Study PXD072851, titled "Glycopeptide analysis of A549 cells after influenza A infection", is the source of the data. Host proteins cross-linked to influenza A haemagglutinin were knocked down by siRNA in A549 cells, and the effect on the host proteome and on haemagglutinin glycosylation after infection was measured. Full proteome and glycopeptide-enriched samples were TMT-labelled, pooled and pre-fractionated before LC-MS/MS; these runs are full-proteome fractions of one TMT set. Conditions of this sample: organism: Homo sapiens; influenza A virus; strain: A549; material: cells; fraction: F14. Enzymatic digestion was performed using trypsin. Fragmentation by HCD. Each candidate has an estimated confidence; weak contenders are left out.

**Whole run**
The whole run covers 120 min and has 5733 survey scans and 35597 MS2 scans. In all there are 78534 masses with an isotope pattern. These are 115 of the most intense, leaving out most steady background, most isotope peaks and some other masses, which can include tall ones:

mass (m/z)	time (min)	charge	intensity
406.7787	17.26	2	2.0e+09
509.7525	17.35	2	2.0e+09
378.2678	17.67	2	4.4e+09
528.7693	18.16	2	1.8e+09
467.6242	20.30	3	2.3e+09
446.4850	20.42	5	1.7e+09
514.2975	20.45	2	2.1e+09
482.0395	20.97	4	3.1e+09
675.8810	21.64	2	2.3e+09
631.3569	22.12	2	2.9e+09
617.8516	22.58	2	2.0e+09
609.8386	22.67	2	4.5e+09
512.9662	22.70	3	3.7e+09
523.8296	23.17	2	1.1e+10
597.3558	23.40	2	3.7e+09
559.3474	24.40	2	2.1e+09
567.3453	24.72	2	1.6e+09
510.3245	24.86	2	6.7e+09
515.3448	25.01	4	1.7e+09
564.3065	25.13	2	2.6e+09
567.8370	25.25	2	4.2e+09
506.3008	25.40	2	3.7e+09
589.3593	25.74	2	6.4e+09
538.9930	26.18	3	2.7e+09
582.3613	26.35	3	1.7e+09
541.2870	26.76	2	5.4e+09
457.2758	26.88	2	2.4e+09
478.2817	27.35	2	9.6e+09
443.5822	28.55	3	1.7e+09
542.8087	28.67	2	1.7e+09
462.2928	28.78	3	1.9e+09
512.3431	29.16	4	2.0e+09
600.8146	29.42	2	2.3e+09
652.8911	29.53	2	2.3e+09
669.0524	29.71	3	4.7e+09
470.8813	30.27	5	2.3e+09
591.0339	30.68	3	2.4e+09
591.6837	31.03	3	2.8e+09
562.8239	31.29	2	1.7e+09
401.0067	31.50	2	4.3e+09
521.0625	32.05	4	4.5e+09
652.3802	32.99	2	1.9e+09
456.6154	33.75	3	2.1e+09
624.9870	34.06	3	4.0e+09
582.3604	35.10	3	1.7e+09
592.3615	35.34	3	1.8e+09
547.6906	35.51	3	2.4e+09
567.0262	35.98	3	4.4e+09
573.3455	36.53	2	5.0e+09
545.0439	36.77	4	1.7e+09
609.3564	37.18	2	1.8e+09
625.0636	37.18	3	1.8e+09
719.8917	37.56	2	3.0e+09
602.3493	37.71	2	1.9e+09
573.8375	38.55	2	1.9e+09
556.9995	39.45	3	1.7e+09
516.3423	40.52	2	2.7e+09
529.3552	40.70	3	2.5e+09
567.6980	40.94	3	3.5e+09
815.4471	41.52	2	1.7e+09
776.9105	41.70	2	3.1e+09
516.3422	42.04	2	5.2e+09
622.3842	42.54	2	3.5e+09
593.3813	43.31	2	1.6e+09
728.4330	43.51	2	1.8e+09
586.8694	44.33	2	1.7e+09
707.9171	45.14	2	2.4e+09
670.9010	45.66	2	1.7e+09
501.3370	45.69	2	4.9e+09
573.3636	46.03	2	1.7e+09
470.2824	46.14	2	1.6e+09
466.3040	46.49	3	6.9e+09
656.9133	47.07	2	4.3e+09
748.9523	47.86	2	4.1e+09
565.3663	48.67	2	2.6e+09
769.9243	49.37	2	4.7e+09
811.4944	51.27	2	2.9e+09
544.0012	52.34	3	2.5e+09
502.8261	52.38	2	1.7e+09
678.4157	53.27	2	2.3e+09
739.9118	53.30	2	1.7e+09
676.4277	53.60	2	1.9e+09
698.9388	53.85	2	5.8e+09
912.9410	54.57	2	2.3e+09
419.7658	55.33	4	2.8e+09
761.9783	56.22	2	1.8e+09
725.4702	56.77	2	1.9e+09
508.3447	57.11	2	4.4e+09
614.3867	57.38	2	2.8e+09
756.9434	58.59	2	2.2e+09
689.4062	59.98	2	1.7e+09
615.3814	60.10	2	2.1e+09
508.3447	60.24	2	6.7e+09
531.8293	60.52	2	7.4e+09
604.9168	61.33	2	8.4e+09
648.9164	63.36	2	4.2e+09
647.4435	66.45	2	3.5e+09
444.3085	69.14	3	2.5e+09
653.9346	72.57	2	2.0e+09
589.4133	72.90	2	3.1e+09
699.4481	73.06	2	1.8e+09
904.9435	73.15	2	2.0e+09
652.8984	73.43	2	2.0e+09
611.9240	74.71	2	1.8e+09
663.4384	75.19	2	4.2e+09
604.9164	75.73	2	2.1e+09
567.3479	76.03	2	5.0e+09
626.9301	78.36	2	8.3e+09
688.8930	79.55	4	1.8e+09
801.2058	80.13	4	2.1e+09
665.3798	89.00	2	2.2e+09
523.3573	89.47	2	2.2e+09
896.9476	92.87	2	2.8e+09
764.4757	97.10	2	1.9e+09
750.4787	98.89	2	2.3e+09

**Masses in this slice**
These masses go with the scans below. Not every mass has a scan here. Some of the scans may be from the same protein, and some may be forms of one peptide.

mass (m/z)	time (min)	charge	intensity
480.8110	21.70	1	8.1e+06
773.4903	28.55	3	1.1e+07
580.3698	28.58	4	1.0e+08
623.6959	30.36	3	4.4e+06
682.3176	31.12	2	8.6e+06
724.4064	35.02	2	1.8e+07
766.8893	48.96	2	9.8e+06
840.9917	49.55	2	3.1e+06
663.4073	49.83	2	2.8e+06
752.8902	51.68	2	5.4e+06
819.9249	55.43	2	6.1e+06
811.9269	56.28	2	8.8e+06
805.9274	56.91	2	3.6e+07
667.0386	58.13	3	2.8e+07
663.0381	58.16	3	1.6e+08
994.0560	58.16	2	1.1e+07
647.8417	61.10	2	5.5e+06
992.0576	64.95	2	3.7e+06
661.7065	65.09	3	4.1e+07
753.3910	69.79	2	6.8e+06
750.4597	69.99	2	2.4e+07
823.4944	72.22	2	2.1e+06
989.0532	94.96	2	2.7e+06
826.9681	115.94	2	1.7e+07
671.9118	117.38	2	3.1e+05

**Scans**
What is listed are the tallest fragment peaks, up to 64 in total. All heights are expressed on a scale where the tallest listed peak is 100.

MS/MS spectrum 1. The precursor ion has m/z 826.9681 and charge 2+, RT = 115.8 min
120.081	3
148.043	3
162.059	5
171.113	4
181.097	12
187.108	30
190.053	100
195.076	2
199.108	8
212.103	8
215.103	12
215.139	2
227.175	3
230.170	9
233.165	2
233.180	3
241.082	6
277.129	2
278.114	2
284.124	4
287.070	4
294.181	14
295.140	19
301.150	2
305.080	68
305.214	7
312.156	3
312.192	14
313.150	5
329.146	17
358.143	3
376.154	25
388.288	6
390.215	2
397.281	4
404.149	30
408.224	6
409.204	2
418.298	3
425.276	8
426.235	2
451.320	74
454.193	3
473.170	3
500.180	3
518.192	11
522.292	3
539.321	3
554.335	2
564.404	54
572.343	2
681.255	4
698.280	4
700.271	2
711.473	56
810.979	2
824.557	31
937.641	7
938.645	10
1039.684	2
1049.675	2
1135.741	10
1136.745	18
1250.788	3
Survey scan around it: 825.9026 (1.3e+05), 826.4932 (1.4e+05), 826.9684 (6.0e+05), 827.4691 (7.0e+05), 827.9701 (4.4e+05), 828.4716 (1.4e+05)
Peak assignments:
451.32,y1 +K(+304.21)
564.40,y2 +L
711.47,y3 +F
824.56,y4 +L
937.64,y5 +L
1135.74,y7 +PT
190.05,b1 +(+42.01)-M(+15.99)
305.08,b2 +D
404.15,b3 +V
518.19,b4 +N
241.08,b2-CH4SO
287.07,b2-H2O
454.19,b4-CH4SO
500.18,b4-H2O
698.28,b6-H2O
162.06,a1
376.15,a3
171.11,PT-CO internal
181.10,PT-H2O internal
187.11,DV-CO internal
199.11,PT internal
212.10,NP internal
215.10,DV internal
215.14,TL internal
227.18,LL internal
294.18,PTL-H2O internal
295.14,NPT-H2O internal
312.19,PTL internal
313.15,NPT internal
329.15,DVN internal
425.28,PTLL internal
426.24,NPTL internal
572.34,PTLLF internal
120.08,Imm-F
305.21,tag ion
Candidate sequences: {"(+42.01)-M(+15.99)DVNPTLLFLK(+304.21)": 0.35, "(+42.01)-M(+15.99)DVNPTLIFLK(+304.21)": 0.30, "(+42.01)-M(+15.99)DVNPTILFLK(+304.21)": 0.30}
From: RNA-directed RNA polymerase catalytic subunit (PB1, A0A516TQ74, Influenza A virus)

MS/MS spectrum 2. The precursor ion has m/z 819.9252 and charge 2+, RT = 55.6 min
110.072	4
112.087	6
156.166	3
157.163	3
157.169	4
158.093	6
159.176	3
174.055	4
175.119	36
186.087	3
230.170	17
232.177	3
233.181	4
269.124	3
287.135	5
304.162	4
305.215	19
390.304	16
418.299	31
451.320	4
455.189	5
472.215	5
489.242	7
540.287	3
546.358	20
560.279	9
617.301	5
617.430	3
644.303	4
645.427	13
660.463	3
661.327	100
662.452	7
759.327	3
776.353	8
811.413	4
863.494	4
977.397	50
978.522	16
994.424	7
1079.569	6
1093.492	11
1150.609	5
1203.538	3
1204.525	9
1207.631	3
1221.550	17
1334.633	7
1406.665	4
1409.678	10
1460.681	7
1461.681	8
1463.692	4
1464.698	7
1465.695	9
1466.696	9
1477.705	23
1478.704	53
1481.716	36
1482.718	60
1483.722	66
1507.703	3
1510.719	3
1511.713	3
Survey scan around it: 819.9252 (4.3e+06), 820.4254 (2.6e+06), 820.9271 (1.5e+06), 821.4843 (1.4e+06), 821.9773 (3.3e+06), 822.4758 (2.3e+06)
Peak assignments:
175.12,y1 +R
304.16,y2 +E
489.24,y4 +GQ
560.28,y5 +A
661.33,y6 +T
776.35,y7 +D
994.42,y8 +W(+31.99)
1093.49,y9 +V
1221.55,y10 +Q
418.30,b1 +(+304.21)-L
546.36,b2 +Q
645.43,b3 +V
863.49,b4 +W(+31.99)
978.52,b5 +D
1079.57,b6 +T
1150.61,b7 +A
1207.63,b8 +G
158.09,y1-NH3
287.14,y2-NH3
472.22,y4-NH3
644.30,y6-NH3
759.33,y7-NH3
977.40,y8-NH3
1203.54,y10-H2O
1204.53,y10-NH3
390.30,a1
617.43,a3
811.41,precursor-NH3^2+
186.09,GQ internal
112.09,Imm-R-NH3
305.22,tag ion
Candidate sequences: {"(+304.21)-LQVW(+31.99)DTAGQER": 0.90}
From: Ras-related protein Rab-13 (RAB13, P51153)

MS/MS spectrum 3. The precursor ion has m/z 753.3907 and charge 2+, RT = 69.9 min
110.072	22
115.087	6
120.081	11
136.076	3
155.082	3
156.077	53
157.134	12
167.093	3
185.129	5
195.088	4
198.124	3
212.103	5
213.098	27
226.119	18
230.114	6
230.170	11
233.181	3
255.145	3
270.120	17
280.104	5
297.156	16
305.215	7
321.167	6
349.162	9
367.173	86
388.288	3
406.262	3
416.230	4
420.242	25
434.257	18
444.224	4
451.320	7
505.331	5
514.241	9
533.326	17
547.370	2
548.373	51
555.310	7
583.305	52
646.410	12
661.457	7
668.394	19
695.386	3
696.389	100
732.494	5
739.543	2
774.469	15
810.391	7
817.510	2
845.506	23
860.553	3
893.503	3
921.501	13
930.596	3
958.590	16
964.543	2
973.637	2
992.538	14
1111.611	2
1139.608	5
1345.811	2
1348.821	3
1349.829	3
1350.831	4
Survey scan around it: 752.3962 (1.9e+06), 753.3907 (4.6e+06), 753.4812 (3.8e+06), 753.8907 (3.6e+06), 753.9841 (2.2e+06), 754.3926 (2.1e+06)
Peak assignments:
156.08,y1 +H
213.10,y2 +G
270.12,y3 +G
367.17,y4 +P
514.24,y5 +F
810.39,y8 +PQA
420.24,b1 +(+304.21)-D
583.31,b2 +Y
696.39,b3 +I
921.50,b5 +PQ
992.54,b6 +A
1139.61,b7 +F
195.09,y2-H2O
349.16,y4-H2O
555.31,a2
668.39,a3
893.50,a5
964.54,a6
1111.61,a7
155.08,PG internal
198.12,PQ-CO internal
212.10,PGG internal
226.12,PQ internal
297.16,PQA internal
444.22,PQAF internal
110.07,Imm-H
120.08,Imm-F
136.08,Imm-Y
305.22,tag ion
Candidate sequences: {"(+304.21)-DYIPQAFPGGH": 0.99}
From: DNA ligase 3 (LIG3, P49916)

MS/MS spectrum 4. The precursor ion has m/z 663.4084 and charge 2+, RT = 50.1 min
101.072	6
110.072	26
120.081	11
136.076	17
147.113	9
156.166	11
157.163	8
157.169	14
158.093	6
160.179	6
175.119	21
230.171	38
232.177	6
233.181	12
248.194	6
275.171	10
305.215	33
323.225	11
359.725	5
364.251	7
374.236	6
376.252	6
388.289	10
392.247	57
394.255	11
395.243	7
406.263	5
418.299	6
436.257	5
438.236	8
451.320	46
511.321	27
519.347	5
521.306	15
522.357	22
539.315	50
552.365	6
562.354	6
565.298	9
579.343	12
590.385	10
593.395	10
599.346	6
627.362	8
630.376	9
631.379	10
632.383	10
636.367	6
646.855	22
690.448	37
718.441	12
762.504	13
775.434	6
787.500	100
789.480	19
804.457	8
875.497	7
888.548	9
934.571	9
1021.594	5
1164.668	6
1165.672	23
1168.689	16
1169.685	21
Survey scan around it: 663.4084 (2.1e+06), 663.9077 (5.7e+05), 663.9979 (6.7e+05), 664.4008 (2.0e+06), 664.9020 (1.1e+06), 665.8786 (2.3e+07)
Peak assignments:
451.32,y1 +K(+304.21)
522.36,y2 +A
593.40,y3 +A
690.45,y4 +P
787.50,y5 +P
394.26,y5^2+
934.57,y6 +F
392.25,b1 +(+304.21)-S
539.32,b2 +F
636.37,b3 +P
804.46,b5 +PA
875.50,b6 +A
521.31,b2-H2O
364.25,a1
511.32,a2
120.08,Imm-F
305.22,tag ion
Candidate sequences: {"(+304.21)-SFPPAAK(+304.21)": 0.99}
From: DNA ligase 3 (LIG3, P49916)

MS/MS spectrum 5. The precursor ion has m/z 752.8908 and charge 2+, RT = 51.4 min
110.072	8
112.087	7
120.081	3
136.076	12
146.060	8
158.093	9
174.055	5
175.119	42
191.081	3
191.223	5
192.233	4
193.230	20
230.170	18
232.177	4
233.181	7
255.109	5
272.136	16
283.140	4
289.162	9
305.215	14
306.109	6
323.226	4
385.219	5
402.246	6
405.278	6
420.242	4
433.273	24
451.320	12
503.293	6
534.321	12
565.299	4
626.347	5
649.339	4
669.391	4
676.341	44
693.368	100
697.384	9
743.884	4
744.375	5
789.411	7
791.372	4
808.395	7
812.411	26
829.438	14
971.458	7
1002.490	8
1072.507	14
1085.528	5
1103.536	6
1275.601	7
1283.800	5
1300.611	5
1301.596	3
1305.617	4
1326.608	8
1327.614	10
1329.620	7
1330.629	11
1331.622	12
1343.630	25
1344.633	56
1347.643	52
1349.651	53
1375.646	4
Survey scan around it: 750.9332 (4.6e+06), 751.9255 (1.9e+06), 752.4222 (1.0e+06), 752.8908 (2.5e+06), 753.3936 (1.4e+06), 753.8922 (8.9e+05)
Peak assignments:
175.12,y1 +R
289.16,y2 +N
402.25,y3 +L
503.29,y4 +T
693.37,y5 +W(+3.99)
808.40,y6 +D
971.46,y7 +Y
1072.51,y8 +T
433.27,b1 +(+304.21)-Q
534.32,b2 +T
697.38,b3 +Y
812.41,b4 +D
1002.49,b5 +W(+3.99)
1103.54,b6 +T
158.09,y1-NH3
272.14,y2-NH3
385.22,y3-NH3
676.34,y5-NH3
791.37,y6-NH3
1085.53,b6-H2O
405.28,a1
669.39,a3
743.88,precursor-H2O^2+
744.38,precursor-NH3^2+
306.11,DW(+3.99) internal
112.09,Imm-R-NH3
136.08,Imm-Y
305.22,tag ion
Candidate sequences: {"(+304.21)-QTYDW(+3.99)TLNR": 0.90}
From: RNA-directed RNA polymerase catalytic subunit (PB1, A0A516TQ74, Influenza A virus)

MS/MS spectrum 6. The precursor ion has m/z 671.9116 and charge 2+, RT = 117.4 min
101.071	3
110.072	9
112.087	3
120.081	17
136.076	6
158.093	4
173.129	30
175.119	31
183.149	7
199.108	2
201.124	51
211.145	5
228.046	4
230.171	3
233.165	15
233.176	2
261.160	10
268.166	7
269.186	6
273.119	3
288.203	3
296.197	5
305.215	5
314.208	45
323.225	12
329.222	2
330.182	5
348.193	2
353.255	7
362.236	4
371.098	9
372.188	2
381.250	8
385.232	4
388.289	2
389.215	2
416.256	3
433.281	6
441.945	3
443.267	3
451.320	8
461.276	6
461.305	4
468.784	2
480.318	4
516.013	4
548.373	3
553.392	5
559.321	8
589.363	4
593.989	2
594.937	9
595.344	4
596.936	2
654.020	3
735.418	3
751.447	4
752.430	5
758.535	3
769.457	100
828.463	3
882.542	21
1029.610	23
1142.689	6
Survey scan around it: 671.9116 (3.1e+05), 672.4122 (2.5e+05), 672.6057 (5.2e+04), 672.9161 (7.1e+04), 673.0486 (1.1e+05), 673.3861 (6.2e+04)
Peak assignments: -
Candidate sequences: no peptide assigned

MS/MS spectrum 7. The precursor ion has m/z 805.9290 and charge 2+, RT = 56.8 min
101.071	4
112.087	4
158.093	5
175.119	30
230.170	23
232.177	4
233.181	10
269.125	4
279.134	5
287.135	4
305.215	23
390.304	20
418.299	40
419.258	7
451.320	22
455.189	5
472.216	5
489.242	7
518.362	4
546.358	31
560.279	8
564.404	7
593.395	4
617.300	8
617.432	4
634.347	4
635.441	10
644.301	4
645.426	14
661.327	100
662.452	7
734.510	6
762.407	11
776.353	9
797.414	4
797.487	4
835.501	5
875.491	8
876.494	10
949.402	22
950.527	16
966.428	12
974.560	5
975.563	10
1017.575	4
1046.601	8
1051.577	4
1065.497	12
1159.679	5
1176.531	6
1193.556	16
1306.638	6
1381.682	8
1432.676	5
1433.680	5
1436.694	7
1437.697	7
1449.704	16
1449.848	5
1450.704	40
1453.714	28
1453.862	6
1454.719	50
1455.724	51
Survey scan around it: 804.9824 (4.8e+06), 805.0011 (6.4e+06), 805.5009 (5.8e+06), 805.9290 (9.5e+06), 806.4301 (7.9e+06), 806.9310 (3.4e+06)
Relative to scan 2, this peptide measures about 27.99 Da lighter. Shared peaks include scan 2's b1, b2, b3, y1, y4, y5, y6 and y7. Moved by the same mass: that scan's b4 to 835.50, b5 to 950.53, b6 to 1051.58, y8 to 966.43, y9 to 1065.50.
Peak assignments:
175.12,y1 +R
489.24,y4 +GQE
560.28,y5 +A
661.33,y6 +T
776.35,y7 +D
966.43,y8 +W(+3.99)
1065.50,y9 +V
1193.56,y10 +Q
418.30,b1 +(+304.21)-L
546.36,b2 +Q
645.43,b3 +V
835.50,b4 +W(+3.99)
950.53,b5 +D
1051.58,b6 +T
158.09,y1-NH3
287.14,y2-NH3
472.22,y4-NH3
644.30,y6-NH3
949.40,y8-NH3
1176.53,y10-NH3
390.30,a1
518.36,a2
617.43,a3
797.41,precursor-NH3^2+
101.07,Imm-Q
112.09,Imm-R-NH3
305.22,tag ion
Candidate sequences: {"(+304.21)-LQVW(+3.99)DTAGQER": 0.90}
From: Ras-related protein Rab-13 (RAB13, P51153)

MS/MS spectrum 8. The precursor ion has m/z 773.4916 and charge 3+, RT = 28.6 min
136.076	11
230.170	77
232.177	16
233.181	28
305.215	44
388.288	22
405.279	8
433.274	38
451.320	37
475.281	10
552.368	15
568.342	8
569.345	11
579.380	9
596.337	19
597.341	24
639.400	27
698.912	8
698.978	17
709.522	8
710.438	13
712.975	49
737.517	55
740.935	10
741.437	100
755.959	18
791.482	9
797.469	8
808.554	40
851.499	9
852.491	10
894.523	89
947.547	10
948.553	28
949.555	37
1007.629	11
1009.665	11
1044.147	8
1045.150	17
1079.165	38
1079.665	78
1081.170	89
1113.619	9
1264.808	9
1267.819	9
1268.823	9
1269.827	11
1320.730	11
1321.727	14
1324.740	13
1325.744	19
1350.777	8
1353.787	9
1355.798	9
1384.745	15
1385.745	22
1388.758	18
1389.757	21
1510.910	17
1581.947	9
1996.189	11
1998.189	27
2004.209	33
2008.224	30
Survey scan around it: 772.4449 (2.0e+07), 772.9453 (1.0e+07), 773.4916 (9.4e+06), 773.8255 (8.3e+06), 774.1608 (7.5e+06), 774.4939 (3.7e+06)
Peak assignments:
451.32,y1 +K(+304.21)
552.37,y2 +T
639.40,y3 +S
710.44,y4 +A
797.47,y5 +S
894.52,y6 +P
1510.91,y9 +PSK(+304.21)
755.96,y9^2+
1581.95,y10 +A
791.48,y10^2+
737.52,b1 +(+304.21)-K(+304.21)
808.55,b2 +A
712.98,b5^2+ +PSK(+304.21)
709.52,a1
305.22,tag ion
Candidate sequences: {"(+304.21)-K(+304.21)APSK(+304.21)PSASTK(+304.21)": 0.99}
From: DNA ligase 3 (LIG3, P49916)

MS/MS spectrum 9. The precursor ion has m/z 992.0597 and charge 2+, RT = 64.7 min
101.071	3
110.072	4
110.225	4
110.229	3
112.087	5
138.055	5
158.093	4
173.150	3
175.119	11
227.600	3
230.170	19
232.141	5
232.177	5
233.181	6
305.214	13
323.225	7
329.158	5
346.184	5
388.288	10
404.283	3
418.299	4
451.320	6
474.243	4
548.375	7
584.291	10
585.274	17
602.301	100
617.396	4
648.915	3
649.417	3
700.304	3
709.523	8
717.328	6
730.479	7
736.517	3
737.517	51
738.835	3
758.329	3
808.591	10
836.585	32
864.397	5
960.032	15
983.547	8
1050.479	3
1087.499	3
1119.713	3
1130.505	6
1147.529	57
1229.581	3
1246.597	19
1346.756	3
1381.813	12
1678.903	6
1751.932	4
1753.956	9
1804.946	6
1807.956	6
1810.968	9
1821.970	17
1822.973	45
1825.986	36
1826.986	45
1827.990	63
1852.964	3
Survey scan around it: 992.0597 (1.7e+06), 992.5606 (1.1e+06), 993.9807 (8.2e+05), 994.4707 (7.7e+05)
Peak assignments:
175.12,y1 +R
232.14,y2 +G
346.18,y3 +N
474.24,y4 +Q
602.30,y5 +Q
717.33,y6 +D
864.40,y7 +F
1050.48,y8 +W
1147.53,y9 +P
1246.60,y10 +V
737.52,b1 +(+304.21)-K(+304.21)
836.59,b2 +V
1119.71,b4 +PW
1381.81,b6 +FD
158.09,y1-NH3
329.16,y3-NH3
585.27,y5-NH3
700.30,y6-NH3
1130.51,y9-NH3
1229.58,y10-NH3
709.52,a1
808.59,a2
983.55,precursor-NH3^2+
101.07,Imm-Q
112.09,Imm-R-NH3
305.21,tag ion
Candidate sequences: {"(+304.21)-K(+304.21)VPWFDQQNGR": 0.99}
From: Histone H1.10 (H1-10, Q92522)

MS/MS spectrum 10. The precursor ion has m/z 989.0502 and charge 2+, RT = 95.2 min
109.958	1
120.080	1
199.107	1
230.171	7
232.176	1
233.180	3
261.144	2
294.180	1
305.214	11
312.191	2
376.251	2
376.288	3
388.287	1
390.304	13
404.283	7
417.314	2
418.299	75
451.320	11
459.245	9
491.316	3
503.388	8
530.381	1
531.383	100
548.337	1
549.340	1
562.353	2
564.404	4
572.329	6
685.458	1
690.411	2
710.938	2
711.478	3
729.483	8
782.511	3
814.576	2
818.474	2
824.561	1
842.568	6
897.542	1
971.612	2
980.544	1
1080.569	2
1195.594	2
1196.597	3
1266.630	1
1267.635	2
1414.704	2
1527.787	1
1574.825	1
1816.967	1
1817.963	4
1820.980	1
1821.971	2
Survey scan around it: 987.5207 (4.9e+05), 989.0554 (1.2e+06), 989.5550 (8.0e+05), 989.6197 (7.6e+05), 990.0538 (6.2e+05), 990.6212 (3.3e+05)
Peak assignments:
451.32,y1 +K(+304.21)
564.40,y2 +L
711.48,y3 +F
782.51,y4 +A
897.54,y5 +D
404.28,b1 +(+304.21)-V
491.32,b2 +S
562.35,b3 +A
690.41,b4 +Q
818.47,b5 +Q
1080.57,b7 +FD
1195.59,b8 +D
1266.63,b9 +A
376.29,a1
980.54,precursor-NH3^2+
120.08,Imm-F
305.21,tag ion
1196.60,b8 iso1
Candidate sequences: {"(+304.21)-VSAQQFDDAFLK(+304.21)": 0.90}
From: GPI ethanolamine phosphate transferase 1 (PIGN, O95427)

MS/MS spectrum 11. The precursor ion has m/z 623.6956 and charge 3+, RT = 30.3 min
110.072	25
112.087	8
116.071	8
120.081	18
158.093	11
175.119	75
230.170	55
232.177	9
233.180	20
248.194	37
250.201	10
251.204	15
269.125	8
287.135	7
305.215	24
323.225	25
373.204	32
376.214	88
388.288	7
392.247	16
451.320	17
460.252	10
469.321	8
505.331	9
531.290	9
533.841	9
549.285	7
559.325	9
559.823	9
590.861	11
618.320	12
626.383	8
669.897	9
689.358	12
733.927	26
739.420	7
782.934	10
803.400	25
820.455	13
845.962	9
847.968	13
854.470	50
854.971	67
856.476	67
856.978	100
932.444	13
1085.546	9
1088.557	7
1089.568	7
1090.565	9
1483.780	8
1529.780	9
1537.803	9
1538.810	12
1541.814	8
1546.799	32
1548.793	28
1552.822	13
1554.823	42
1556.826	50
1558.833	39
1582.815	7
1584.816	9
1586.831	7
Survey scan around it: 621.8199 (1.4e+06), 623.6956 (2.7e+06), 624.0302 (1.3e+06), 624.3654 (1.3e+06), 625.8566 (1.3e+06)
Peak assignments:
175.12,y1 +R
460.25,y4 +GVE
531.29,y5 +A
618.32,y6 +S
689.36,y7 +A
803.40,y8 +N
932.44,y9 +E
739.42,y11^2+ +IK(+304.21)
392.25,b1 +(+304.21)-S
505.33,b2 +I
469.32,b3^2+ +K(+304.21)
533.84,b4^2+ +E
590.86,b5^2+ +N
626.38,b6^2+ +A
669.90,b7^2+ +S
733.93,b9^2+ +AG
158.09,y1-NH3
287.14,y2-NH3
112.09,Imm-R-NH3
305.22,tag ion
Candidate sequences: {"(+304.21)-SIK(+304.21)ENASAGVER": 0.99}
From: Ras-related protein Rab-13 (RAB13, P51153)

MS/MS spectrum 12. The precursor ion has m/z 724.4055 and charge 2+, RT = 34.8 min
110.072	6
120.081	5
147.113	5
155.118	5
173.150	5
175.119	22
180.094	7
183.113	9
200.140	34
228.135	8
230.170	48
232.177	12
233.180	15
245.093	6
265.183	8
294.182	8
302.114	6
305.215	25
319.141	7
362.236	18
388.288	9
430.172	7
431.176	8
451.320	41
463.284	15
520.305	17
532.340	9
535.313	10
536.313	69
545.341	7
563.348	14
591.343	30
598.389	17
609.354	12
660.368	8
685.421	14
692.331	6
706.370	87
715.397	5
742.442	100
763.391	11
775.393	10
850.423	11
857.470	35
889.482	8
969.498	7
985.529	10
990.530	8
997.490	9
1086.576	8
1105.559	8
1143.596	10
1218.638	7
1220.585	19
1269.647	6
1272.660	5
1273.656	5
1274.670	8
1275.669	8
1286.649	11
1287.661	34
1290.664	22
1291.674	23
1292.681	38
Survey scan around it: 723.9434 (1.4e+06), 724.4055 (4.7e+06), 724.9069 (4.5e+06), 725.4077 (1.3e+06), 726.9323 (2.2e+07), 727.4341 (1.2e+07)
Peak assignments:
451.32,y1 +K(+304.21)
598.39,y2 +F
685.42,y3 +S
742.44,y4 +G
857.47,y5 +N(+0.98)
985.53,y7 +GA
1086.58,y8 +T
362.24,b1 +(+304.21)-G
463.28,b2 +T
520.31,b3 +G
591.34,b4 +A
706.37,b5 +N(+0.98)
763.39,b6 +G
850.42,b7 +S
997.49,b8 +F
563.35,a4
969.50,a8
715.40,precursor-H2O^2+
120.08,Imm-F
305.22,tag ion
Candidate sequences: {"(+304.21)-GTGAN(+0.98)GSFK(+304.21)": 0.99}
From: Histone H1.10 (H1-10, Q92522)

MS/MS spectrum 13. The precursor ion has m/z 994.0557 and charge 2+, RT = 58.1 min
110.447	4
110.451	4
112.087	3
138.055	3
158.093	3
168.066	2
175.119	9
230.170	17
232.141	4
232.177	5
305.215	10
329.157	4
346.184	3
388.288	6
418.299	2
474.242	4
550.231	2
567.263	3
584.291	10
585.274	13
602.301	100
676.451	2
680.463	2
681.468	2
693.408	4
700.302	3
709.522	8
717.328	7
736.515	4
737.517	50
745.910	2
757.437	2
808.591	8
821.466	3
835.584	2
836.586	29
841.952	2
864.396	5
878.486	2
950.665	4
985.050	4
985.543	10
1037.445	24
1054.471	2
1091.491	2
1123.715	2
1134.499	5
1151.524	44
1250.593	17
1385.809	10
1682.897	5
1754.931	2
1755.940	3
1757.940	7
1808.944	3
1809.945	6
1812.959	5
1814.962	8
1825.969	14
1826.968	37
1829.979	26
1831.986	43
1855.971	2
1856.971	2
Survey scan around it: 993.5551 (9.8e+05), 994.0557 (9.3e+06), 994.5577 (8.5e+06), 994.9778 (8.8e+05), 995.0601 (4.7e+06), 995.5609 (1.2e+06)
Relative to scan 9, the neutral mass is about 3.99 Da heavier. Recurring here: scan 9's b2, y1, y2, y3, y4, y5, y6 and y7. Shifted by that mass: that scan's b4 to 1123.72, b6 to 1385.81, y8 to 1054.47, y9 to 1151.52, y10 to 1250.59.
Peak assignments:
175.12,y1 +R
232.14,y2 +G
346.18,y3 +N
474.24,y4 +Q
602.30,y5 +Q
717.33,y6 +D
864.40,y7 +F
1054.47,y8 +W(+3.99)
1151.52,y9 +P
1250.59,y10 +V
737.52,b1 +(+304.21)-K(+304.21)
836.59,b2 +V
1123.72,b4 +PW(+3.99)
1385.81,b6 +FD
693.41,b6^2+
757.44,b7^2+ +Q
821.47,b8^2+ +Q
878.49,b9^2+ +N
158.09,y1-NH3
329.16,y3-NH3
585.27,y5-NH3
700.30,y6-NH3
1037.45,y8-NH3
1134.50,y9-NH3
567.26,y9-H2O^2+
709.52,a1
808.59,a2
985.05,precursor-H2O^2+
985.54,precursor-NH3^2+
550.23,PW(+3.99)FD internal
112.09,Imm-R-NH3
305.22,tag ion
Candidate sequences: {"(+304.21)-K(+304.21)VPW(+3.99)FDQQNGR": 0.90}
From: Histone H1.10 (H1-10, Q92522)

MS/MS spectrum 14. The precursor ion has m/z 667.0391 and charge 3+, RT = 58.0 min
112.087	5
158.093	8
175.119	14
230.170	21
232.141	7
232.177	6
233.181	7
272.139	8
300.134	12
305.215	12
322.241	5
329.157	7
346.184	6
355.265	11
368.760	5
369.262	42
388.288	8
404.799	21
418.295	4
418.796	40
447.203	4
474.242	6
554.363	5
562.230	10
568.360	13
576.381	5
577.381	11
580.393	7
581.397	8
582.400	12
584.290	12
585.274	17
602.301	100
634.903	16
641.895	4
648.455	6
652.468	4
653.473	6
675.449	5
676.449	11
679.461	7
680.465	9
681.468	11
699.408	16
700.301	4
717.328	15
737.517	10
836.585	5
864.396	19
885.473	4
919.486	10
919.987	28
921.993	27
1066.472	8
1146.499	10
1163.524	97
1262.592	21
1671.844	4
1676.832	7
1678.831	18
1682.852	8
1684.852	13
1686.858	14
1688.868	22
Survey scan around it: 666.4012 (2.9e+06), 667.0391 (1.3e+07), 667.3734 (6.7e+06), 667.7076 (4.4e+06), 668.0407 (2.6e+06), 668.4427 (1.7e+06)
Against scan 9, the neutral mass is about 15.99 Da heavier. The peaks in common include scan 9's b2, y1, y2, y3, y4, y5, y6 and y7. Shifted by that mass: that scan's y8 to 1066.47, y9 to 1163.52, y10 to 1262.59.
Peak assignments:
175.12,y1 +R
232.14,y2 +G
346.18,y3 +N
474.24,y4 +Q
602.30,y5 +Q
717.33,y6 +D
864.40,y7 +F
1066.47,y8 +W(+15.99)
1163.52,y9 +P
1262.59,y10 +V
737.52,b1 +(+304.21)-K(+304.21)
369.26,b1^2+
836.59,b2 +V
418.80,b2^2+
568.36,b4^2+ +PW(+15.99)
641.90,b5^2+ +F
699.41,b6^2+ +D
158.09,y1-NH3
329.16,y3-NH3
585.27,y5-NH3
700.30,y6-NH3
1146.50,y9-NH3
272.14,PW(+15.99)-CO internal
300.13,PW(+15.99) internal
447.20,PW(+15.99)F internal
562.23,PW(+15.99)FD internal
112.09,Imm-R-NH3
305.22,tag ion
Candidate sequences: {"(+304.21)-K(+304.21)VPW(+15.99)FDQQNGR": 0.75, "something else": 0.25}
From: Histone H1.10 (H1-10, Q92522), if the peptide is right

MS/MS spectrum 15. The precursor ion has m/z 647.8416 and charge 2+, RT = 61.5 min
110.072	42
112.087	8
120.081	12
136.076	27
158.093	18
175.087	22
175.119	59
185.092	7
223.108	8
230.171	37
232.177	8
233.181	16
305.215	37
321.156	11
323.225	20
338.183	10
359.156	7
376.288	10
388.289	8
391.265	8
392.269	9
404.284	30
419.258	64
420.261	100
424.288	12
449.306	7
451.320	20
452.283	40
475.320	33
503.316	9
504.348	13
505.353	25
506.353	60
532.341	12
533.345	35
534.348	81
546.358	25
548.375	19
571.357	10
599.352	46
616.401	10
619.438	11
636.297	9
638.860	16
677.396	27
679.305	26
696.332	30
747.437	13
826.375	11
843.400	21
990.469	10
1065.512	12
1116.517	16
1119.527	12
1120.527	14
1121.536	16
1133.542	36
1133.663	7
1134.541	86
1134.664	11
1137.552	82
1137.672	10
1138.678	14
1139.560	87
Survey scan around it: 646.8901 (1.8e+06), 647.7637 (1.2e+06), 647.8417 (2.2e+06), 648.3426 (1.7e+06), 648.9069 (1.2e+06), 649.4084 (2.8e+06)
Peak assignments:
175.12,y1 +R
338.18,y2 +Y
696.33,y6
843.40,y7 +F
452.28,b1 +(+304.21)-F
599.35,b2 +F
158.09,y1-NH3
321.16,y2-NH3
679.31,y6-NH3
826.38,y7-NH3
424.29,a1
571.36,a2
359.16,PSSS internal
112.09,Imm-R-NH3
120.08,Imm-F
136.08,Imm-Y
305.22,tag ion
Candidate sequences: {"(+304.21)-FFPSSSYR": 0.99}
From: RNA-directed RNA polymerase catalytic subunit (PB1, A0A516TQ74, Influenza A virus)

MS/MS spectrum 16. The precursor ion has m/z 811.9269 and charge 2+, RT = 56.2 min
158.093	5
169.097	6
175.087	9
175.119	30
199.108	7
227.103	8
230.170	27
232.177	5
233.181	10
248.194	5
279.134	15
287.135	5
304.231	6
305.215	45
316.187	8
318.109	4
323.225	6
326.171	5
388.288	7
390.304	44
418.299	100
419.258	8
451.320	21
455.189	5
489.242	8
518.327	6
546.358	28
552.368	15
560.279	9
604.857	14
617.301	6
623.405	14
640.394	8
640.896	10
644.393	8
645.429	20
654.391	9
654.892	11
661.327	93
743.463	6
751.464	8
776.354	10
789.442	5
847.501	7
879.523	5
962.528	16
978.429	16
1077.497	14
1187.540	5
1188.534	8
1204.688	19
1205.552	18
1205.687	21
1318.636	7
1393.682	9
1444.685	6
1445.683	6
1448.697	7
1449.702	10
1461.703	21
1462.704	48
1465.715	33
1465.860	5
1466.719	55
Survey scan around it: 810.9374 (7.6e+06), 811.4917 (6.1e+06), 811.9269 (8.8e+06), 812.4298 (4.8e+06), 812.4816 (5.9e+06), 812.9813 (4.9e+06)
Relative to scan 7, this peptide measures about 12.00 Da heavier. Recurring here: that scan's b1, b2, b3, y1, y4, y5, y6 and y7. Shifted by that mass: that scan's b4 to 847.50, b5 to 962.53, y8 to 978.43, y9 to 1077.50, y10 to 1205.55.
Peak assignments:
175.12,y1 +R
489.24,y4 +GQE
560.28,y5 +A
661.33,y6 +T
776.35,y7 +D
978.43,y8 +W(+15.99)
1077.50,y9 +V
1205.55,y10 +Q
418.30,b1 +(+304.21)-L
546.36,b2 +Q
645.43,b3 +V
847.50,b4 +W(+15.99)
962.53,b5 +D
158.09,y1-NH3
287.14,y2-NH3
1187.54,y10-H2O
1188.53,y10-NH3
390.30,a1
318.11,W(+15.99)D internal
305.22,tag ion
Candidate sequences: {"(+304.21)-LQVW(+15.99)DTAGQER": 0.90}
From: Ras-related protein Rab-13 (RAB13, P51153)

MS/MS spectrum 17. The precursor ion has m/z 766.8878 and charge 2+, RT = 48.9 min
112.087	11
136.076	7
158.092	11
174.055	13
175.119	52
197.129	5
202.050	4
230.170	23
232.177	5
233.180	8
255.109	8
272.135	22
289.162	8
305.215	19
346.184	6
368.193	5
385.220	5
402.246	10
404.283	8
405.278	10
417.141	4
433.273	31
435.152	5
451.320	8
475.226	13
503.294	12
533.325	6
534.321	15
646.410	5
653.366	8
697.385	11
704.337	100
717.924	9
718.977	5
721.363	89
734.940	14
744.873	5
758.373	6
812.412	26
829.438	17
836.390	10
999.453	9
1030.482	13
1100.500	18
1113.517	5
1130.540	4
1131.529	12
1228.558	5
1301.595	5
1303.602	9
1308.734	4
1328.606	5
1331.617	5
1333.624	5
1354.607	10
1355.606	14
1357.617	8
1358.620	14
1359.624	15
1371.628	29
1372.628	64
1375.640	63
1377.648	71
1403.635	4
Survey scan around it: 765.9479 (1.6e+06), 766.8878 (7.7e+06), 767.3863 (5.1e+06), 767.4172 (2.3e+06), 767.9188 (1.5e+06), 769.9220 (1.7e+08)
Against scan 5, the neutral mass is about 27.99 Da heavier. Shared peaks include scan 5's b1, b2, b3, b4, y1, y2, y3 and y4. Moved by the same mass: scan 5's b5 to 1030.48, b6 to 1131.53, y5 to 721.36, y6 to 836.39, y7 to 999.45.
Peak assignments:
175.12,y1 +R
289.16,y2 +N
402.25,y3 +L
503.29,y4 +T
721.36,y5 +W(+31.99)
836.39,y6 +D
999.45,y7 +Y
1100.50,y8 +T
433.27,b1 +(+304.21)-Q
534.32,b2 +T
697.39,b3 +Y
812.41,b4 +D
1030.48,b5 +W(+31.99)
1131.53,b6 +T
158.09,y1-NH3
272.14,y2-NH3
385.22,y3-NH3
704.34,y5-NH3
1113.52,b6-H2O
405.28,a1
758.37,precursor-NH3^2+
417.14,DW(+31.99)T-H2O internal
435.15,DW(+31.99)T internal
112.09,Imm-R-NH3
136.08,Imm-Y
305.22,tag ion
Candidate sequences: {"(+304.21)-QTYDW(+31.99)TLNR": 0.90}
From: RNA-directed RNA polymerase catalytic subunit (PB1, A0A516TQ74, Influenza A virus)

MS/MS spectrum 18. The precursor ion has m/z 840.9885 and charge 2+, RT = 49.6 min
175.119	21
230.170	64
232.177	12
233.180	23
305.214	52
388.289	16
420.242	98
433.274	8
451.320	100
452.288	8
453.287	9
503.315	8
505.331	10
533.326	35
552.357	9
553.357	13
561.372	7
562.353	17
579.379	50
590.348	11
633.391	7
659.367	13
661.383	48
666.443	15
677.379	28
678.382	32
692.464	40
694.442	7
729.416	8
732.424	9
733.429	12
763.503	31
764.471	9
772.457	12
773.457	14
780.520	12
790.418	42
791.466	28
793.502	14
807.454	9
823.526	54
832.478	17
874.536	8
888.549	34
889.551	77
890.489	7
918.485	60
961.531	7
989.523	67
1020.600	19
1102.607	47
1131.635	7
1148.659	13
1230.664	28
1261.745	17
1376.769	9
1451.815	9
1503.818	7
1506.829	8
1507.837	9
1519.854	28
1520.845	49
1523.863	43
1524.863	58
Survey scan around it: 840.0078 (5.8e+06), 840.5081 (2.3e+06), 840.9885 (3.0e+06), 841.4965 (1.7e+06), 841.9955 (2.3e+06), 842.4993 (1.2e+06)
Peak assignments:
451.32,y1 +K(+304.21)
579.38,y2 +Q
692.46,y3 +L
763.50,y4 +A
1020.60,y6 +EQ
1148.66,y7 +Q
1261.75,y8 +I
420.24,b1 +(+304.21)-D
533.33,b2 +I
661.38,b3 +Q
918.49,b5 +EQ
989.52,b6 +A
1102.61,b7 +L
1230.66,b8 +Q
561.37,y2-H2O
562.35,y2-NH3
874.54,y5-NH3
1131.64,y7-NH3
505.33,a2
633.39,a3
890.49,a5
961.53,a6
832.48,precursor-NH3^2+
305.21,tag ion
Candidate sequences: {"(+304.21)-DIQEQALQK(+304.21)": 0.90}
From: Histone acetyltransferase KAT6A (KAT6A, Q92794)

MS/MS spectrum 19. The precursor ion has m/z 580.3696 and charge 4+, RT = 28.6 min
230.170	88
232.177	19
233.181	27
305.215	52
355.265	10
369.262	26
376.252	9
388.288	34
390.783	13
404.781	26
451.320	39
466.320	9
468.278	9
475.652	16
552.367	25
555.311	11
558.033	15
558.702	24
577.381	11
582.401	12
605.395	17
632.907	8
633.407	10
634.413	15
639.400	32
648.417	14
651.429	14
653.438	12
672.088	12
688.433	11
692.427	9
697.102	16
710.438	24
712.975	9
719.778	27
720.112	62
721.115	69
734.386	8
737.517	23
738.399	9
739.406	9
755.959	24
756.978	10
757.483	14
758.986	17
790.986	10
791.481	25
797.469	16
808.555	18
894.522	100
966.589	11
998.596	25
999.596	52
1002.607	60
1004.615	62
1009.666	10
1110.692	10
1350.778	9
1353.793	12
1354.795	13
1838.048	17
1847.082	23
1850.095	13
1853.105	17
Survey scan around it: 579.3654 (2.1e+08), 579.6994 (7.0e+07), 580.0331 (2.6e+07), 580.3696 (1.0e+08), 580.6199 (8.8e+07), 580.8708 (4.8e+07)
Same neutral mass as scan 8, in a different charge state and at about the same time. Recurring here: scan 8's y1, y2, y3, y4, y5, y6, y9^2+ and y10^2+.
Peak assignments:
451.32,y1 +K(+304.21)
552.37,y2 +T
639.40,y3 +S
710.44,y4 +A
797.47,y5 +S
894.52,y6 +P
755.96,y9^2+ +PSK(+304.21)
791.48,y10^2+ +A
737.52,b1 +(+304.21)-K(+304.21)
369.26,b1^2+
808.56,b2 +A
404.78,b2^2+
712.98,b5^2+ +PSK(+304.21)
475.65,b5^3+
692.43,y4-H2O
688.43,APSK(+304.21) internal
305.22,tag ion
Candidate sequences: {"(+304.21)-K(+304.21)APSK(+304.21)PSASTK(+304.21)": 0.99}
From: DNA ligase 3 (LIG3, P49916)

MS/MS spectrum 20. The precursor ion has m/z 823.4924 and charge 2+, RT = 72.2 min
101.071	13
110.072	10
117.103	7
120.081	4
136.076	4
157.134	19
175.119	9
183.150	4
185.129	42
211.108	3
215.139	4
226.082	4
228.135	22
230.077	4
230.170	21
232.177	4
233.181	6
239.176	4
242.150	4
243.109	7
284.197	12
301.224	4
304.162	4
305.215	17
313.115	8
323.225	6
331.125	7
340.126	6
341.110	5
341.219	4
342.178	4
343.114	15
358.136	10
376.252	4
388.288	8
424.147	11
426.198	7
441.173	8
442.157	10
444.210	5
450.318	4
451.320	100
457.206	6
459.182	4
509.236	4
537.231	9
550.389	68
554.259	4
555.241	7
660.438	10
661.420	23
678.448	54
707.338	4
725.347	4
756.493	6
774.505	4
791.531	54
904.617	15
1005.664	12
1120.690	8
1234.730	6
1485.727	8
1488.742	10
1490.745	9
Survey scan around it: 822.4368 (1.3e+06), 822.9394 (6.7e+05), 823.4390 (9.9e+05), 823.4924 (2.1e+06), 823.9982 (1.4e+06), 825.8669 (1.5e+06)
Peak assignments:
451.32,y1 +K(+304.21)
550.39,y2 +V
678.45,y3 +Q
791.53,y4 +L
904.62,y5 +L
1005.66,y6 +T
1120.69,y7 +D
1234.73,y8 +N
185.13,b2 +AL
284.20,b3 +V
660.44,y3-H2O
661.42,y3-NH3
774.51,y4-NH3
725.35,b7-NH3
157.13,a2
215.14,TL internal
228.14,VQ internal
230.08,ND internal
242.15,LQ internal
243.11,QN internal
313.12,NDT-H2O internal
331.13,NDT internal
341.22,LVQ internal
342.18,VQN internal
358.14,QND internal
444.21,NDTL internal
457.21,VQND internal
459.18,QNDT internal
101.07,Imm-Q
305.22,tag ion
Candidate sequences: {"ALVQNDTLLQVK(+304.21)": 0.99}
From: Histone H1.10 (H1-10, Q92522)

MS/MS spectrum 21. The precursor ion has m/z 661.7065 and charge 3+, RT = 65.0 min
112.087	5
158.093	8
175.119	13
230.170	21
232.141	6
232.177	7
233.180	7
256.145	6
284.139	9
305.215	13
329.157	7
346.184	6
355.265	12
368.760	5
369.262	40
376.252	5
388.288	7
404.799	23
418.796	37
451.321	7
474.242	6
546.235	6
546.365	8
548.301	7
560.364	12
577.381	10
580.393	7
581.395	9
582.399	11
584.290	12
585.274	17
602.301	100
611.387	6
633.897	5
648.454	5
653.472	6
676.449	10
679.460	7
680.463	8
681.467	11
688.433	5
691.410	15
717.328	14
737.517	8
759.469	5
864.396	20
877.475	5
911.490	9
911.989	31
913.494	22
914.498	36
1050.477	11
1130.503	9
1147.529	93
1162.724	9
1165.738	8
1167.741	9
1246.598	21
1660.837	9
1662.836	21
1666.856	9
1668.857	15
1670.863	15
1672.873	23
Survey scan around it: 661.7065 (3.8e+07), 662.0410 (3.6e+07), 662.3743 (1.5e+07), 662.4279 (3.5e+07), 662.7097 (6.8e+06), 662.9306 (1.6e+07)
Same neutral mass as scan 9, in a different charge state and at about the same time. Recurring here: that scan's y3, y4, y5, y6, y7, y8, y9 and y10.
Peak assignments:
175.12,y1 +R
232.14,y2 +G
346.18,y3 +N
474.24,y4 +Q
602.30,y5 +Q
717.33,y6 +D
864.40,y7 +F
1050.48,y8 +W
1147.53,y9 +P
1246.60,y10 +V
737.52,b1 +(+304.21)-K(+304.21)
369.26,b1^2+
418.80,b2^2+ +V
560.36,b4^2+ +PW
633.90,b5^2+ +F
691.41,b6^2+ +D
158.09,y1-NH3
329.16,y3-NH3
585.27,y5-NH3
1130.50,y9-NH3
256.15,PW-CO internal
284.14,PW internal
546.24,PWFD internal
112.09,Imm-R-NH3
305.22,tag ion
Candidate sequences: {"(+304.21)-K(+304.21)VPWFDQQNGR": 0.99}
From: Histone H1.10 (H1-10, Q92522)

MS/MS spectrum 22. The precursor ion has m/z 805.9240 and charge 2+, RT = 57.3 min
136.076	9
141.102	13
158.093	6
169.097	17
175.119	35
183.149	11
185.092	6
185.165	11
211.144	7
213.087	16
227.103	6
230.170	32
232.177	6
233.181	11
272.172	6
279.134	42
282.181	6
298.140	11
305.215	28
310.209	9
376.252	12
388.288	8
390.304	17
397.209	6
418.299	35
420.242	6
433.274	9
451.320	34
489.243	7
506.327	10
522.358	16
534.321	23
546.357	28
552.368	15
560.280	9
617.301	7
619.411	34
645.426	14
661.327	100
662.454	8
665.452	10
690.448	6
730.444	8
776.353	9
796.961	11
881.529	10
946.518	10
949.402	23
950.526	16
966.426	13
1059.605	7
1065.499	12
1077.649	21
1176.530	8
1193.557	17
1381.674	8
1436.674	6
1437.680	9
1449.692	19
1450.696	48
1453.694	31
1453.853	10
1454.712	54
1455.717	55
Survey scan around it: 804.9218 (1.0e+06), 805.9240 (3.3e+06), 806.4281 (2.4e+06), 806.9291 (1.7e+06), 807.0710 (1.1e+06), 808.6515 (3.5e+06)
The same precursor as scan 7. Shared peaks include scan 7's y1, y4, y5, y6, y7, y8, y9 and y10.
Peak assignments:
175.12,y1 +R
489.24,y4 +GQE
560.28,y5 +A
661.33,y6 +T
776.35,y7 +D
966.43,y8 +W(+3.99)
1065.50,y9 +V
1193.56,y10 +Q
418.30,b1 +(+304.21)-L
546.36,b2 +Q
645.43,b3 +V
950.53,b5 +W(+3.99)D
158.09,y1-NH3
949.40,y8-NH3
1176.53,y10-NH3
390.30,a1
305.22,tag ion
Candidate sequences: {"(+304.21)-LQVW(+3.99)DTAGQER": 0.90}
From: Ras-related protein Rab-13 (RAB13, P51153)

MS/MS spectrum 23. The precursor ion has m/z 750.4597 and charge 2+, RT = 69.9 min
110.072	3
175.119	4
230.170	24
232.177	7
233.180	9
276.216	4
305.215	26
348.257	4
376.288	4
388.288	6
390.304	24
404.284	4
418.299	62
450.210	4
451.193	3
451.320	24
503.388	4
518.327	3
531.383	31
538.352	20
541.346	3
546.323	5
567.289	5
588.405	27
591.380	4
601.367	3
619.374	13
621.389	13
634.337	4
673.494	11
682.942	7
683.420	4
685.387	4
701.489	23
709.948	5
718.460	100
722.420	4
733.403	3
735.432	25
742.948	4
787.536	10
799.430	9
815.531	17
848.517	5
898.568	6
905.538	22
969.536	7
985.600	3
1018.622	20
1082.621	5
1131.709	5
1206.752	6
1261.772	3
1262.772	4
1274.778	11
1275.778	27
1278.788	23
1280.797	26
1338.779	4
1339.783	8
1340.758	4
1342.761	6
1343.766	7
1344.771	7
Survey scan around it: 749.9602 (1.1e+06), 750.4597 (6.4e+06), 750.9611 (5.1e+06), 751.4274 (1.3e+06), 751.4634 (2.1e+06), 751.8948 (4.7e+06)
Peak assignments:
451.32,y1 +K(+304.21)
538.35,y2 +S
685.39,y3 +M(+15.99)
799.43,y4 +N
969.54,y6 +GI
1082.62,y7 +L
418.30,b1 +(+304.21)-L
531.38,b2 +L
588.41,b3 +G
701.49,b4 +I
815.53,b5 +N
621.39,y3-CH4SO
735.43,y4-CH4SO
848.52,y5-CH4SO
905.54,y6-CH4SO
1018.62,y7-CH4SO
898.57,b6-CH4SO
985.60,b7-CH4SO
390.30,a1
503.39,a2
673.49,a4
787.54,a5
718.46,precursor-CH4SO^2+
305.22,tag ion
Candidate sequences: {"(+304.21)-LLGINM(+15.99)SK(+304.21)": 0.50, "(+304.21)-LIGINM(+15.99)SK(+304.21)": 0.50}
From: RNA-directed RNA polymerase catalytic subunit (PB1, A0A516TQ74, Influenza A virus)

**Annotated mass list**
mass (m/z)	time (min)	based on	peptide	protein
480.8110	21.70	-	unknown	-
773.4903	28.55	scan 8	(+304.21)-K(+304.21)APSK(+304.21)PSASTK(+304.21)	LIG3
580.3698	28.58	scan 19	(+304.21)-K(+304.21)APSK(+304.21)PSASTK(+304.21)	LIG3
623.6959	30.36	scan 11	(+304.21)-SIK(+304.21)ENASAGVER	RAB13
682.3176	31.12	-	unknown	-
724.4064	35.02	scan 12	(+304.21)-GTGAN(+0.98)GSFK(+304.21)	H1-10
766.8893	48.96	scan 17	(+304.21)-QTYDW(+31.99)TLNR	PB1
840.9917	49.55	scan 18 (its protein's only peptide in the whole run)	(+304.21)-DIQEQALQK(+304.21)	KAT6A (rests on one peptide)
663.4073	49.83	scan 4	(+304.21)-SFPPAAK(+304.21)	LIG3
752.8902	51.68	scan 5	(+304.21)-QTYDW(+3.99)TLNR	PB1
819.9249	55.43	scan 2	(+304.21)-LQVW(+31.99)DTAGQER	RAB13
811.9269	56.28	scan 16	(+304.21)-LQVW(+15.99)DTAGQER	RAB13
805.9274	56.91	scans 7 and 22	(+304.21)-LQVW(+3.99)DTAGQER	RAB13
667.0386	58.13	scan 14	(+304.21)-K(+304.21)VPW(+15.99)FDQQNGR (uncertain)	H1-10, if the peptide is right
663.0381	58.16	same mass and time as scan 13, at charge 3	(+304.21)-K(+304.21)VPW(+3.99)FDQQNGR	H1-10
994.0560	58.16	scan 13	(+304.21)-K(+304.21)VPW(+3.99)FDQQNGR	H1-10
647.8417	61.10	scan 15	(+304.21)-FFPSSSYR	PB1
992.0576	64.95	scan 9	(+304.21)-K(+304.21)VPWFDQQNGR	H1-10
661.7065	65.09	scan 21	(+304.21)-K(+304.21)VPWFDQQNGR	H1-10
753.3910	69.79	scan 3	(+304.21)-DYIPQAFPGGH	LIG3
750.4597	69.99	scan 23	(+304.21)-LLGINM(+15.99)SK(+304.21) (I or L uncertain)	PB1
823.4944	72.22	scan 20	ALVQNDTLLQVK(+304.21)	H1-10
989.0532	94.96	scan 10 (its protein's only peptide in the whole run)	(+304.21)-VSAQQFDDAFLK(+304.21)	PIGN (rests on one peptide)
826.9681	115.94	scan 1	(+42.01)-M(+15.99)DVNPTLLFLK(+304.21) (I or L uncertain)	PB1
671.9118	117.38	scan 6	unknown	-

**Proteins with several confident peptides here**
- Scans 1, 5, 15, 17 and 23: 4 peptides of RNA-directed RNA polymerase catalytic subunit (PB1, A0A516TQ74, Influenza A virus). These scans cover residues 1-11, 127-135, 472-479 and 699-706 of its 757 residues.
- Scans 2, 7, 11, 16 and 22: 2 peptides of Ras-related protein Rab-13 (RAB13, P51153). These scans cover residues 59-69 and 105-116 of its 203 residues.
- Scans 3, 4, 8 and 19: 3 peptides of DNA ligase 3 (LIG3, P49916). These scans cover residues 363-369, 543-553 and 868-878 of its 1009 residues.
- Scans 9, 12, 13, 20 and 21: 3 peptides of Histone H1.10 (H1-10, Q92522). These scans cover residues 76-86 and 95-115 of its 213 residues. Scan 14 may belong here too.